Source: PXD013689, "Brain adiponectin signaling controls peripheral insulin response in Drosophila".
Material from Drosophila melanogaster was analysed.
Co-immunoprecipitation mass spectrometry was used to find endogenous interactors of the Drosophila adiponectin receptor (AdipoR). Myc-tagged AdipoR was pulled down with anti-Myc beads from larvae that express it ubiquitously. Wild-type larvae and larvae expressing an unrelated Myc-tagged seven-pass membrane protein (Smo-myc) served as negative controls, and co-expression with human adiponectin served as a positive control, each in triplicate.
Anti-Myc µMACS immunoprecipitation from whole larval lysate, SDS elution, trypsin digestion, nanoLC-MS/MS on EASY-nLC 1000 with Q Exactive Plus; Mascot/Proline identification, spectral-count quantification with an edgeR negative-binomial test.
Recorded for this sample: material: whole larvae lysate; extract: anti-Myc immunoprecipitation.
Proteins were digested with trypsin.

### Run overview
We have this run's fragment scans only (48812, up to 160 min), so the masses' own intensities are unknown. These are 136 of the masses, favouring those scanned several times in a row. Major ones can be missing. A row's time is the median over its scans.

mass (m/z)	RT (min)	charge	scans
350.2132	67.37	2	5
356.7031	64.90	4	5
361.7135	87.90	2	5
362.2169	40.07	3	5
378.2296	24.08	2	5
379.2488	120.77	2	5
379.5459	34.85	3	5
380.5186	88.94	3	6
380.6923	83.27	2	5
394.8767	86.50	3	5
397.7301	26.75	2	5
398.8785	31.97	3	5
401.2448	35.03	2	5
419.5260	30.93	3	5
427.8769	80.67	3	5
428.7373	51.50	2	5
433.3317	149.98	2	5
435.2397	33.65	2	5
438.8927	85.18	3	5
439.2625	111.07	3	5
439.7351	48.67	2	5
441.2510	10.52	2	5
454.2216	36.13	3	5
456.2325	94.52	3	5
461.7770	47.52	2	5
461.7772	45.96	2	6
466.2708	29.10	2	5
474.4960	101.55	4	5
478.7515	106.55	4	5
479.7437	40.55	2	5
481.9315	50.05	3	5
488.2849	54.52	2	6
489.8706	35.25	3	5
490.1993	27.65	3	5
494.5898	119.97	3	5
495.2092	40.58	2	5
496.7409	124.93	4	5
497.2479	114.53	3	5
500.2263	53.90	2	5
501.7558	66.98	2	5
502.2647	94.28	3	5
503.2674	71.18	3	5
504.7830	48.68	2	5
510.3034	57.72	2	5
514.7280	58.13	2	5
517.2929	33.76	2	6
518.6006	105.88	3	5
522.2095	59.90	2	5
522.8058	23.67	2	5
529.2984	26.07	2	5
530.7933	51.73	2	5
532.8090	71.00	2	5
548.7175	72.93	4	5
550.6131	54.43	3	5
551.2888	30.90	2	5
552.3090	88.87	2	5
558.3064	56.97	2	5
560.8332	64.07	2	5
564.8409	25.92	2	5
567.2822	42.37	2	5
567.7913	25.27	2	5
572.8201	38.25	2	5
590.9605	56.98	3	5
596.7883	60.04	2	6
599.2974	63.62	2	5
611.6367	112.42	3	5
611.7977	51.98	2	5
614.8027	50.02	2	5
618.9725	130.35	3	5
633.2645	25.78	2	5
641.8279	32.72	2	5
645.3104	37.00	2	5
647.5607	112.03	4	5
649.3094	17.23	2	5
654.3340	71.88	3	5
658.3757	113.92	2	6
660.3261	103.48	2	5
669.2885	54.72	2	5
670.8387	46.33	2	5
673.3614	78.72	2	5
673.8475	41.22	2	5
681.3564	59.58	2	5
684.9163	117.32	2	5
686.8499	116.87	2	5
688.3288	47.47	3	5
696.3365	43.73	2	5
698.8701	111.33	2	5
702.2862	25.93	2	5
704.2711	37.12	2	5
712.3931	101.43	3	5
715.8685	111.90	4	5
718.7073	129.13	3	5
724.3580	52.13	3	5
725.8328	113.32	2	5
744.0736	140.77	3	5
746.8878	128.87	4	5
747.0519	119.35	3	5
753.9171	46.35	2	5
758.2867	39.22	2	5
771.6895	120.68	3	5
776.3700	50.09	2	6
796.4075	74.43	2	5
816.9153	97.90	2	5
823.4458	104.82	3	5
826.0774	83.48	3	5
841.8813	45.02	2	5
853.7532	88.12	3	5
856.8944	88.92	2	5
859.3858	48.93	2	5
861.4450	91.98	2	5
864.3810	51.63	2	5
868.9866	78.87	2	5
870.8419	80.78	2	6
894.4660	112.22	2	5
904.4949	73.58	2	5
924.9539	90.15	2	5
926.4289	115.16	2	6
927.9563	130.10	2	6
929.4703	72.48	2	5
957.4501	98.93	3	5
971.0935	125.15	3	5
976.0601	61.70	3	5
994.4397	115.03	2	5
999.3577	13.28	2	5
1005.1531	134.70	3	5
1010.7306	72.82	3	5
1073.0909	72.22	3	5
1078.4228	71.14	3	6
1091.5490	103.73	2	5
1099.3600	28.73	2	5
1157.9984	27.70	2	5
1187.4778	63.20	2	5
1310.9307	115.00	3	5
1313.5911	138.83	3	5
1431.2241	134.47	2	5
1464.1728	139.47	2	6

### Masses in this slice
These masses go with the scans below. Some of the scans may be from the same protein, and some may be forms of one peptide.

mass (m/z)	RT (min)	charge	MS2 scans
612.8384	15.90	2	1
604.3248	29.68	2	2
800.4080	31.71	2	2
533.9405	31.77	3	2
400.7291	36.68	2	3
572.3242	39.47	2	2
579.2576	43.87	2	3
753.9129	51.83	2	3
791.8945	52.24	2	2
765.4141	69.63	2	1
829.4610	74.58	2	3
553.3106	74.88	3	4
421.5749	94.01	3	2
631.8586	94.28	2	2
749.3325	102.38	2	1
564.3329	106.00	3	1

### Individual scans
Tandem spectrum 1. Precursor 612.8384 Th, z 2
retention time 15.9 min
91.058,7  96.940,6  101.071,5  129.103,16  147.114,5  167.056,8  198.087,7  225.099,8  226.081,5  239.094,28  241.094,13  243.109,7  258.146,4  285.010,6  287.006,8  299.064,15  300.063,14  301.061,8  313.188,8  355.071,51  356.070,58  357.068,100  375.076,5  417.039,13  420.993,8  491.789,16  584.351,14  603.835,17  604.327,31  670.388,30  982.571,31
Shortlist:
- QNPSKPAVQQK (prob. 90%)
Source protein: Transcription factor BTF3 (uncNacbeta, Q9VPR2)
Fragment matches: {"precursor-NH3 2+": 604.327, "y9": 982.571, "y6": 670.388, "precursor-H2O 2+": 603.835, "y1-H2O": 129.103, "y9 2+": 491.789, "b2-H2O": 225.099, "internal-PSK": 313.188, "b2": 243.109, "a1": 101.071, "y1": 147.114, "b2-NH3": 226.081, "y2-NH3": 258.146}

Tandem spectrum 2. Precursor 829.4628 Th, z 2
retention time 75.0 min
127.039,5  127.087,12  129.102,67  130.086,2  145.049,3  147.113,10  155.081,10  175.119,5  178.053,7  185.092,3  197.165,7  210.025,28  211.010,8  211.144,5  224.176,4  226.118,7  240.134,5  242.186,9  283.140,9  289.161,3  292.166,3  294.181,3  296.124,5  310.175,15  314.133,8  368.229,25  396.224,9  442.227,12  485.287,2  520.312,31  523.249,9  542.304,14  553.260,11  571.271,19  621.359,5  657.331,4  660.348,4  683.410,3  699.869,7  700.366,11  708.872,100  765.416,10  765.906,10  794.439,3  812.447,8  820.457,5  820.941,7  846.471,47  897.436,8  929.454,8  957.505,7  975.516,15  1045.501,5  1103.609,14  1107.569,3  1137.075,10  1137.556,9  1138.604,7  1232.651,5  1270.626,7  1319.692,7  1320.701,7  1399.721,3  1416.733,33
Shortlist:
- KLPSEKEPQTPLYK (prob. 99%)
Source protein: Large ribosomal subunit protein eL20 (RpL18A, P41093)
Fragment matches: {"y12 2+": 708.872, "y1-H2O": 129.102, "y7": 846.471, "y12": 1416.733, "y4": 520.312, "internal-PSEKE": 571.271, "y2": 310.175, "y8": 975.516, "y9": 1103.609, "internal-PSEK": 442.227, "y12-NH3 2+": 700.366, "y13 2+": 765.416, "y1": 147.113, "b2": 242.186, "internal-PSE": 314.133, "b7": 812.447, "internal-PQ": 226.118, "y11 isotope": 1320.701, "y12-H2O 2+": 699.869, "b10": 1138.604, "precursor-NH3 2+": 820.941, "y11": 1319.692, "y8-H2O": 957.505, "y10": 1232.651, "y5": 621.359, "internal-LP": 211.144, "internal-PSE-H2O": 296.124, "precursor-H2O 2+": 820.457, "y11 2+": 660.348, "b2-H2O": 224.176, "y2-H2O": 292.166, "b7-H2O": 794.439, "internal-PS": 185.092, "b6": 683.410, "y12-NH3": 1399.721, "y1-NH3": 130.086}

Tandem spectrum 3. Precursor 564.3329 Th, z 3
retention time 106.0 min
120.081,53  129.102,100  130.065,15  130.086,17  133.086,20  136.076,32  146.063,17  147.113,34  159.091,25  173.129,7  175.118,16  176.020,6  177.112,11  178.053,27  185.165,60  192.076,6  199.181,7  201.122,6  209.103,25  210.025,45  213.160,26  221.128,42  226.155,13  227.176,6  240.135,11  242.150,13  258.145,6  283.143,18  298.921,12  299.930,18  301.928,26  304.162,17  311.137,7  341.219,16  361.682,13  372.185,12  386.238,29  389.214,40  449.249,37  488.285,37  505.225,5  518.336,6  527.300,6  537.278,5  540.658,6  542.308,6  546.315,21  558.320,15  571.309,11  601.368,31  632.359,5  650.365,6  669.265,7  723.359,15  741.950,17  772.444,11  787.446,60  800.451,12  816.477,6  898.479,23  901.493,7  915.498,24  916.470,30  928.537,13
Shortlist:
- AHSIQIIKVDSIPAAK (prob. 90%)
Source protein: Large ribosomal subunit protein eL20 (RpL18A, P41093)
Fragment matches: {"y1-H2O": 129.102, "y1": 147.113, "y4": 386.238, "b2": 209.103, "y1-NH3": 130.086, "y14 2+": 741.950, "y9": 928.537, "y8": 800.451, "b6": 650.365, "y2-NH3": 201.122, "b5": 537.278}
Apparently also in the isolation window: VLQWLVNQK [z=2] - b2 213.160, b3 341.219, y3 389.214, y4 488.285, b4 527.300, y5 601.368, y6 787.446, y7 915.498

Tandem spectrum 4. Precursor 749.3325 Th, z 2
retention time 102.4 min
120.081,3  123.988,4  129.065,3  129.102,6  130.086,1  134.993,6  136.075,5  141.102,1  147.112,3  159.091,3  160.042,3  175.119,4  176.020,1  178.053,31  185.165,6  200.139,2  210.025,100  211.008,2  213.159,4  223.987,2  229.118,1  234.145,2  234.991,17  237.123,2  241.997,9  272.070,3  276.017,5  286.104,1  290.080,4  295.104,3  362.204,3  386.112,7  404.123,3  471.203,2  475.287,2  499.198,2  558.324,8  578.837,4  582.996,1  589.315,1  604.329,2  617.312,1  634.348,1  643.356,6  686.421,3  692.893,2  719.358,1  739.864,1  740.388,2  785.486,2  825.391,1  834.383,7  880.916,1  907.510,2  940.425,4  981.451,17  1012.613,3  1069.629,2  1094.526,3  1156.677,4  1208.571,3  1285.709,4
Shortlist:
- EC(cam)NIFDDELQSK (prob. 99%)
Source protein: LD21615p (Dmel\CG2875, Q9W4R1)
Fragment matches: {"y8": 981.451, "y7": 834.383, "b3-H2O": 386.112, "y1-H2O": 129.102, "b2": 290.080, "y10": 1208.571, "b2-H2O": 272.070, "y1": 147.112, "y9": 1094.526, "imm(F)": 120.081, "b3": 404.123, "y3": 362.204, "y2": 234.145, "y4": 475.287, "y5": 604.329, "b4-H2O": 499.198, "y1-NH3": 130.086, "y6": 719.358}

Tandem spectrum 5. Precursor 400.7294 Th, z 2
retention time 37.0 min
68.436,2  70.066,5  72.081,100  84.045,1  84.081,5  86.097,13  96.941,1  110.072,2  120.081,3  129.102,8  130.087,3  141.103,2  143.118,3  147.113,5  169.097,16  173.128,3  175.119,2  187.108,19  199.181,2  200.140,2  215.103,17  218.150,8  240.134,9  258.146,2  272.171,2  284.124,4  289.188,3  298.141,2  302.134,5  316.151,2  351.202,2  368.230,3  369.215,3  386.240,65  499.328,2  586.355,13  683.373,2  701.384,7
Shortlist:
- VDSIPAAK (prob. 99%)
Source protein: Large ribosomal subunit protein eL20 (RpL18A, P41093)
Fragment matches: {"imm(V)": 72.081, "y4": 386.240, "a2": 187.108, "b2": 215.103, "internal-PA": 169.097, "imm(L/I)": 86.097, "y6": 586.355, "internal-PAA": 240.134, "y2": 218.150, "y1-H2O": 129.102, "y7": 701.384, "imm(K-NH3)": 84.081, "b3": 302.134, "imm(P)": 70.066, "y1": 147.113, "b3-H2O": 284.124, "y4-H2O": 368.230, "y4-NH3": 369.215, "y1-NH3": 130.087, "y3": 289.188, "y2-H2O": 200.140, "internal-DSI-H2O": 298.141, "internal-PA-CO": 141.103, "y5": 499.328, "y7-H2O": 683.373, "internal-DSI": 316.151}

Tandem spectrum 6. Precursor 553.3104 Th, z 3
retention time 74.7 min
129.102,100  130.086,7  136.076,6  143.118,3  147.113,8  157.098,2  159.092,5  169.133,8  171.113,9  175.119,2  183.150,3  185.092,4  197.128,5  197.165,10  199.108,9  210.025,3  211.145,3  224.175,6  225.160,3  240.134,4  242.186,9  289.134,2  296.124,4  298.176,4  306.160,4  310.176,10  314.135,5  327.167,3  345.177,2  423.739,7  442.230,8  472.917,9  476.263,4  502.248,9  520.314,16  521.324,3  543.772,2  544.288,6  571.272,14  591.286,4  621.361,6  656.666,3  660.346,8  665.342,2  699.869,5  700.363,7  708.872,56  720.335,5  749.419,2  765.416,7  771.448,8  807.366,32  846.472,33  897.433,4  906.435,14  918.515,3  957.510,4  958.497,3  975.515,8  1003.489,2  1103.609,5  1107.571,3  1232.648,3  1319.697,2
Same neutral mass as scan 2, at another charge and at about the same time. Recurring here: scan 2's y5, y7, y8, y9, y10, y11 2+, y12 2+ and y13 2+.
Shortlist:
- KLPSEKEPQTPLYK (prob. 99%)
Source protein: Large ribosomal subunit protein eL20 (RpL18A, P41093)
Fragment matches: {"y1-H2O": 129.102, "y12 2+": 708.872, "y7": 846.472, "y4": 520.314, "internal-PSEKE": 571.272, "y2": 310.176, "b2": 242.186, "y12 3+": 472.917, "y1": 147.113, "internal-PSEK": 442.230, "y8": 975.515, "y11 2+": 660.346, "y12-NH3 2+": 700.363, "y7 2+": 423.739, "y1-NH3": 130.086, "y13 2+": 765.416, "imm(Y)": 136.076, "y5": 621.361, "b2-H2O": 224.175, "y9": 1103.609, "y12-H2O 2+": 699.869, "internal-PSE": 314.135, "internal-LPS": 298.176, "internal-PSE-H2O": 296.124, "y8-H2O": 957.510, "internal-PQT": 327.167, "y8-NH3": 958.497, "b2-NH3": 225.160, "y10": 1232.648, "internal-SEK": 345.177, "y6": 749.419}

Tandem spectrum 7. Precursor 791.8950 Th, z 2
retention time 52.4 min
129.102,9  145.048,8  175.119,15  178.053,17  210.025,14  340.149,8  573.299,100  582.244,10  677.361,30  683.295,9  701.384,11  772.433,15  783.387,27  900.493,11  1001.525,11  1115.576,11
Shortlist:
- (pyro)-QLDQNTQAKPTAER (prob. 99%)
Source protein: Transcription factor BTF3 (uncNacbeta, Q9VPR2)
Fragment matches: {"y5": 573.299, "precursor-NH3 2+": 783.387, "y1": 175.119, "y7": 772.433, "y9": 1001.525, "y6": 701.384, "y8": 900.493, "y10": 1115.576, "b5": 582.244, "b6": 683.295, "b3": 340.149}

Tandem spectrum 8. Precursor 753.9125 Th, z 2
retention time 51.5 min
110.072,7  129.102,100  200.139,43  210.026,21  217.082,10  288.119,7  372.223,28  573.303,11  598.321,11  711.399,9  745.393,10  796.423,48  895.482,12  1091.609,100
Shortlist:
- SEAKPVVPTPEPQK (prob. 99%)
Source protein: Transcription factor BTF3 (uncNacbeta, Q9VPR2)
Fragment matches: {"y1-H2O": 129.102, "y10": 1091.609, "y7": 796.423, "internal-AK": 200.139, "y3": 372.223, "y8": 895.482, "y5": 598.321, "b2": 217.082, "precursor-NH3 2+": 745.393, "b7": 711.399, "b3": 288.119}

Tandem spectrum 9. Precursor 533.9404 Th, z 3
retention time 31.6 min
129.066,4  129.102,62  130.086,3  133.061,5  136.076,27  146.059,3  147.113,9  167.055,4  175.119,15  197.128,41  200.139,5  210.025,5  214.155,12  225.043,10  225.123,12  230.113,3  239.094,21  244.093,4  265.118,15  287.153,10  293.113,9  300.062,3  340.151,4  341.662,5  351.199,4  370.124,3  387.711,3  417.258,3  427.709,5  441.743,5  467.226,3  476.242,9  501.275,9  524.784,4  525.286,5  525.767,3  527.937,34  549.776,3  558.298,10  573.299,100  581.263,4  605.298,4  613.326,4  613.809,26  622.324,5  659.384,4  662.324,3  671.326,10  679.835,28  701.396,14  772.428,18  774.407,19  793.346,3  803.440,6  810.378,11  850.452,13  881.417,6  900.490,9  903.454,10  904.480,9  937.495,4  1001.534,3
Relative to scan 7, this peptide measures about 17.02 Da heavier. Shared peaks include scan 7's y1, y5, y6, y7, y8 and y9.
Shortlist:
- QLDQNTQAKPTAER (prob. 99%)
Source protein: Transcription factor BTF3 (uncNacbeta, Q9VPR2)
Fragment matches: {"y5": 573.299, "precursor-H2O 3+": 527.937, "y12 2+": 679.835, "y11-NH3 2+": 613.809, "y7": 772.428, "y1": 175.119, "y6": 701.396, "b2-NH3": 225.123, "a2": 214.155, "b7-H2O": 810.378, "y10 2+": 558.298, "y5 2+": 287.153, "y12-NH3 2+": 671.326, "y9 2+": 501.275, "y4": 476.242, "y8": 900.490, "b8-H2O": 881.417, "y8-H2O 2+": 441.743, "y11 2+": 622.324, "internal-AK": 200.139, "b3-NH3": 340.151, "y11-H2O 2+": 613.326, "internal-DQ": 244.093, "b5-H2O": 581.263, "y6 2+": 351.199, "y9": 1001.534, "y4-NH3 2+": 230.113, "y10-NH3 2+": 549.776, "b4-H2O": 467.226}

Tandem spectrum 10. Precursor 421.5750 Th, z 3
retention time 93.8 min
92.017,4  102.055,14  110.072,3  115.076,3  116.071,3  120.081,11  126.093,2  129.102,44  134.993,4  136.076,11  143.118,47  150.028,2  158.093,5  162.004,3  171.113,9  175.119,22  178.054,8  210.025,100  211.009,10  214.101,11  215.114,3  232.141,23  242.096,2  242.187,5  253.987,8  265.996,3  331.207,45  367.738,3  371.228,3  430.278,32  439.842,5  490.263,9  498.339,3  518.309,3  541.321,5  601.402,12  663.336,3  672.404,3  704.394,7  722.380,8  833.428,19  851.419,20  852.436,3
Shortlist:
- GLLKEYEVVGR (prob. 99%)
Source protein: Large ribosomal subunit protein eL20 (RpL18A, P41093)
Fragment matches: {"a2": 143.118, "y3": 331.207, "y4": 430.278, "y2": 232.141, "y1": 175.119, "y7": 851.419, "b7": 833.428, "imm(E)": 102.055, "imm(Y)": 136.076, "y8 2+": 490.263, "b2": 171.113, "y6": 722.380, "b6": 704.394, "y1-NH3": 158.093, "internal-LK": 242.187, "internal-LKE": 371.228, "y2-NH3": 215.114}

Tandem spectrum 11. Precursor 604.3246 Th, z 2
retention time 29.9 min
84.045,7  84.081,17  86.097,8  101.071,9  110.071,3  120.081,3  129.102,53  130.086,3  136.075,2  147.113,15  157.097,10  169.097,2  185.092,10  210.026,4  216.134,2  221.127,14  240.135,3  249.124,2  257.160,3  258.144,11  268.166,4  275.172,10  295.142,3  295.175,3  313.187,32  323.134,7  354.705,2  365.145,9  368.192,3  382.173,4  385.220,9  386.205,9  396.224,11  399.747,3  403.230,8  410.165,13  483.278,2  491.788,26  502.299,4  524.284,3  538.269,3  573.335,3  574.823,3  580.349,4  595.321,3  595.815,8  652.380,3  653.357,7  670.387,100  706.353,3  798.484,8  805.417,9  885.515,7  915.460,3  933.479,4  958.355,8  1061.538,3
Against scan 1, the neutral mass is about 17.03 Da lighter. Recurring here: scan 1's y1, y6 and y9 2+.
Shortlist:
- (pyro)-QNPSKPAVQQK (prob. 99%)
Source protein: Transcription factor BTF3 (uncNacbeta, Q9VPR2)
Fragment matches: {"y6": 670.387, "y1-H2O": 129.102, "internal-PSK": 313.187, "y9 2+": 491.788, "imm(K-NH3)": 84.081, "y1": 147.113, "b4": 410.165, "internal-PAVQ": 396.224, "y2-NH3": 258.144, "internal-PS-CO": 157.097, "y2": 275.172, "internal-PS": 185.092, "y3-NH3": 386.205, "imm(Q)": 101.071, "y3-H2O": 385.220, "b8": 805.417, "y7": 798.484, "y3": 403.230, "precursor-NH3 2+": 595.815, "a1": 84.045, "y6-NH3": 653.357, "y8": 885.515, "b3": 323.134, "y4": 502.299, "a4": 382.173, "internal-PAV": 268.166, "b9": 933.479, "internal-PSKPAV": 580.349, "internal-PAVQQ": 524.284, "y5": 573.335, "precursor-H2O 2+": 595.321, "y1-NH3": 130.086, "b7": 706.353, "a3": 295.142, "y2-H2O": 257.160, "internal-PSK-H2O": 295.175, "b10": 1061.538, "y7 2+": 399.747, "b9-H2O": 915.460, "internal-SK": 216.134, "y9-NH3 2+": 483.278, "internal-PA": 169.097}

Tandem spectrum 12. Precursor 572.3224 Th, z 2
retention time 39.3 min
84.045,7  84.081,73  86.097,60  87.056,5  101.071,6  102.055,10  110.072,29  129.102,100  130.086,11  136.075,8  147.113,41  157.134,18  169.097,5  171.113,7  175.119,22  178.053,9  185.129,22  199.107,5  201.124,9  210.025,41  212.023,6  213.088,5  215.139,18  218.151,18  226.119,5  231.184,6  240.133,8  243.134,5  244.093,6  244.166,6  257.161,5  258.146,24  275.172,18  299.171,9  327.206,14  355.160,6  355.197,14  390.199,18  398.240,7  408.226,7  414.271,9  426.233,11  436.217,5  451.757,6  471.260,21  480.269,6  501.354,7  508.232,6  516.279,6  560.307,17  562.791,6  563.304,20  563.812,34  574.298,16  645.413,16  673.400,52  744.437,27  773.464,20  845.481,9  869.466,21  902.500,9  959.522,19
Shortlist:
- KDQVLAVDQK (prob. 99%)
Source protein: Transcription factor BTF3 (uncNacbeta, Q9VPR2)
Fragment matches: {"y1-H2O": 129.102, "imm(K-NH3)": 84.081, "imm(L/I)": 86.097, "y6": 673.400, "y1": 147.113, "precursor-NH3 2+": 563.812, "y2-NH3": 258.146, "b4": 471.260, "b8": 869.466, "y3": 390.199, "y2": 275.172, "y5": 560.307, "y1-NH3": 130.086, "b8-H2O 2+": 426.233, "imm(Q-NH3)": 84.045, "imm(Q)": 101.071, "b3-NH3": 355.160, "y2-H2O": 257.161, "b2-H2O": 226.119}
Apparently also in the isolation window: LANTAGDVVKR [z=2] - y1 175.119, b2 185.129, b3 299.171, y4 501.354, y7 744.437, y8 845.481

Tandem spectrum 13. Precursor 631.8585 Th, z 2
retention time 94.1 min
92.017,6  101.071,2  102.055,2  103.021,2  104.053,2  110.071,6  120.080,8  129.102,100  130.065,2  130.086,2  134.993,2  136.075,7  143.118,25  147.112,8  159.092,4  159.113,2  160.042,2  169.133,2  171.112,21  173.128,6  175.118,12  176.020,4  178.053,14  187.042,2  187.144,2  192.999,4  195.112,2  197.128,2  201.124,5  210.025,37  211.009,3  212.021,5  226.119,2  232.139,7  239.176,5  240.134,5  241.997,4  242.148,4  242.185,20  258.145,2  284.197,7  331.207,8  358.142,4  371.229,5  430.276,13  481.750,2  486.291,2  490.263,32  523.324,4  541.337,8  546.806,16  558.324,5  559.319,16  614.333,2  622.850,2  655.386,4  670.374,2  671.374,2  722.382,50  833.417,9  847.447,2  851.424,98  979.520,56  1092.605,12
Same neutral mass as scan 10, at another charge and at about the same time. The peaks in common include that scan's b2, y1, y2, y3, y4, y6, y7 and y8 2+.
Shortlist:
- GLLKEYEVVGR (prob. 99%)
Source protein: Large ribosomal subunit protein eL20 (RpL18A, P41093)
Fragment matches: {"y7": 851.424, "y8": 979.520, "y6": 722.382, "y8 2+": 490.263, "a2": 143.118, "b2": 171.112, "internal-LK": 242.185, "y9 2+": 546.806, "y5": 559.319, "y4": 430.276, "y1": 175.118, "y9": 1092.605, "y7-H2O": 833.417, "y3": 331.207, "b5": 541.337, "imm(Y)": 136.075, "y2": 232.139, "b3": 284.197, "internal-KE-H2O": 240.134, "internal-LKE": 371.229, "b5-H2O": 523.324, "imm(E)": 102.055, "precursor-H2O 2+": 622.850, "y8-NH3 2+": 481.750, "internal-KE": 258.145}

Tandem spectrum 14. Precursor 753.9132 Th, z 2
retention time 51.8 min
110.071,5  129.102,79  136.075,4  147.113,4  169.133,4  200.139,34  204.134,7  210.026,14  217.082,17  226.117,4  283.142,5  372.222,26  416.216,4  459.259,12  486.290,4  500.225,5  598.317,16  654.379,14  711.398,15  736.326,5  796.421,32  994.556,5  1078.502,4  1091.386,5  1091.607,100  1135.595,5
Same precursor as scan 8 and at about the same time. Shared peaks include that scan's b2, b7, y3, y5, y7 and y10.
Shortlist:
- SEAKPVVPTPEPQK (prob. 99%)
Source protein: Transcription factor BTF3 (uncNacbeta, Q9VPR2)
Fragment matches: {"y10": 1091.607, "y1-H2O": 129.102, "internal-AK": 200.139, "y7": 796.421, "y3": 372.222, "b2": 217.082, "y5": 598.317, "b7": 711.398, "b11": 1135.595, "y9": 994.556, "y1": 147.113, "internal-PQ": 226.117, "b4": 416.216}

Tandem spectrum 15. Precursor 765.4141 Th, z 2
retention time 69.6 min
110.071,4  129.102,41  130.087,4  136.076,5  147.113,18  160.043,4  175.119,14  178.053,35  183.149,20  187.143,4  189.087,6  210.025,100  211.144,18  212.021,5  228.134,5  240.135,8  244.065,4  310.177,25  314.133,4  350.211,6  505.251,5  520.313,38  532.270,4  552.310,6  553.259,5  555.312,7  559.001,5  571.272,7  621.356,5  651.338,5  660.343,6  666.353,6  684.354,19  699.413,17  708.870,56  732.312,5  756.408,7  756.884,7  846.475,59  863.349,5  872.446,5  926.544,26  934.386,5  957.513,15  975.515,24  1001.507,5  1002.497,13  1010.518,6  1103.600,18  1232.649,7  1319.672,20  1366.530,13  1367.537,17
Relative to scan 6, this peptide measures about 128.10 Da lighter. The peaks in common include that scan's y4, y5, y7, y8, y9, y10, y11 2+ and y12 2+.
Shortlist:
- LPSEKEPQTPLYK (prob. 99%)
Source protein: Large ribosomal subunit protein eL20 (RpL18A, P41093)
Fragment matches: {"y7": 846.475, "y12 2+": 708.870, "y1-H2O": 129.102, "y4": 520.313, "y2": 310.177, "y8": 975.515, "y11": 1319.672, "a2": 183.149, "b6": 684.354, "y9": 1103.600, "y1": 147.113, "b2": 211.144, "y8-H2O": 957.513, "y10": 1232.649, "precursor-H2O 2+": 756.408, "b5": 555.312, "internal-PSEKE": 571.272, "y9 2+": 552.310, "b9": 1010.518, "b6-H2O": 666.353, "y11 2+": 660.343, "imm(Y)": 136.076, "y5": 621.356, "y11-H2O 2+": 651.338, "y1-NH3": 130.087, "internal-PSE": 314.133}

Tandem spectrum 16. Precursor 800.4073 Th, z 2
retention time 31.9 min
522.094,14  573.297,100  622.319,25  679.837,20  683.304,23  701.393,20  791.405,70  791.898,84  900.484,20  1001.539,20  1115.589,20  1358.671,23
Same neutral mass as scan 9, at another charge and at about the same time. Shared peaks include that scan's y5, y6, y8, y9, y11 2+ and y12 2+.
Shortlist:
- QLDQNTQAKPTAER (prob. 99%)
Source protein: Transcription factor BTF3 (uncNacbeta, Q9VPR2)
Fragment matches: {"y5": 573.297, "precursor-NH3 2+": 791.898, "precursor-H2O 2+": 791.405, "y11 2+": 622.319, "b6-NH3": 683.304, "y12": 1358.671, "y12 2+": 679.837, "y9": 1001.539, "y6": 701.393, "y10": 1115.589, "y8": 900.484}

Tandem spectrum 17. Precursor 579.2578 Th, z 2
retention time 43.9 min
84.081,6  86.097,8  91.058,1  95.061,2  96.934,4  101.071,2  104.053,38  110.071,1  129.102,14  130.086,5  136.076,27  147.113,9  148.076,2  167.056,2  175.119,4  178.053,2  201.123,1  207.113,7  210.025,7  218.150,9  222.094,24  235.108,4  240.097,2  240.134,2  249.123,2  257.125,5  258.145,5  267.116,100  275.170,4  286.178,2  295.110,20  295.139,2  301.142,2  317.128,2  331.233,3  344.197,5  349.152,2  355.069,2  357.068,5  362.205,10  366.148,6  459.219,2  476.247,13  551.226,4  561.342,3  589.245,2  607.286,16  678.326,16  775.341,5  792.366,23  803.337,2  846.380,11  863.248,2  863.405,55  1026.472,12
Shortlist:
- MYANAMNSQK (prob. 99%)
Source protein: Transcription factor BTF3 (uncNacbeta, Q9VPR2)
Fragment matches: {"a2": 267.116, "y8": 863.405, "imm(M)": 104.053, "imm(Y)": 136.076, "y7": 792.366, "b2": 295.110, "y5": 607.286, "y6": 678.326, "y1-H2O": 129.102, "y4": 476.247, "y9": 1026.472, "y8-NH3": 846.380, "y3": 362.205, "y1": 147.113, "internal-YA-CO": 207.113, "imm(K-NH3)": 84.081, "b3": 366.148, "y3-H2O": 344.197, "y7-NH3": 775.341, "y2-NH3": 258.145, "y1-NH3": 130.086, "internal-ANA": 257.125, "b5": 551.226, "y2": 275.170, "internal-YA": 235.108, "internal-YAN": 349.152, "y4-NH3": 459.219, "y5-H2O 2+": 295.139, "internal-NAM": 317.128, "imm(Q)": 101.071}

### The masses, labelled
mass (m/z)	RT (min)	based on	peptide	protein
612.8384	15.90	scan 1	QNPSKPAVQQK	uncNacbeta
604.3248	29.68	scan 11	(pyro)-QNPSKPAVQQK	uncNacbeta
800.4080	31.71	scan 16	QLDQNTQAKPTAER	uncNacbeta
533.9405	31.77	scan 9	QLDQNTQAKPTAER	uncNacbeta
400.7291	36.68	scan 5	VDSIPAAK	RpL18A
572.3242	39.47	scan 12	KDQVLAVDQK	uncNacbeta
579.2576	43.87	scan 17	MYANAMNSQK	uncNacbeta
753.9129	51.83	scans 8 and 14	SEAKPVVPTPEPQK	uncNacbeta
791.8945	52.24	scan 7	(pyro)-QLDQNTQAKPTAER	uncNacbeta
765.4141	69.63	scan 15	LPSEKEPQTPLYK	RpL18A
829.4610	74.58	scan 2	KLPSEKEPQTPLYK	RpL18A
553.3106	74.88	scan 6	KLPSEKEPQTPLYK	RpL18A
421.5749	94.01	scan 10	GLLKEYEVVGR	RpL18A
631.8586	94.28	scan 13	GLLKEYEVVGR	RpL18A
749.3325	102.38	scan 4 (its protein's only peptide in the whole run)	EC(cam)NIFDDELQSK	LD21615p (Q9W4R1) (rests on one peptide)
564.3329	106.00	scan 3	AHSIQIIKVDSIPAAK	RpL18A

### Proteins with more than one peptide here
- Scans 1, 7, 8, 9, 11, 12, 14, 16 and 17: 5 peptides of Transcription factor BTF3 (uncNacbeta, Q9VPR2). These scans cover residues 115-124, 255-275 and 334-361 of its 795 residues.
- Scans 2, 3, 5, 6, 10, 13 and 15: 5 peptides of Large ribosomal subunit protein eL20 (RpL18A, P41093). These scans cover residues 5-29 and 121-136 of its 177 residues.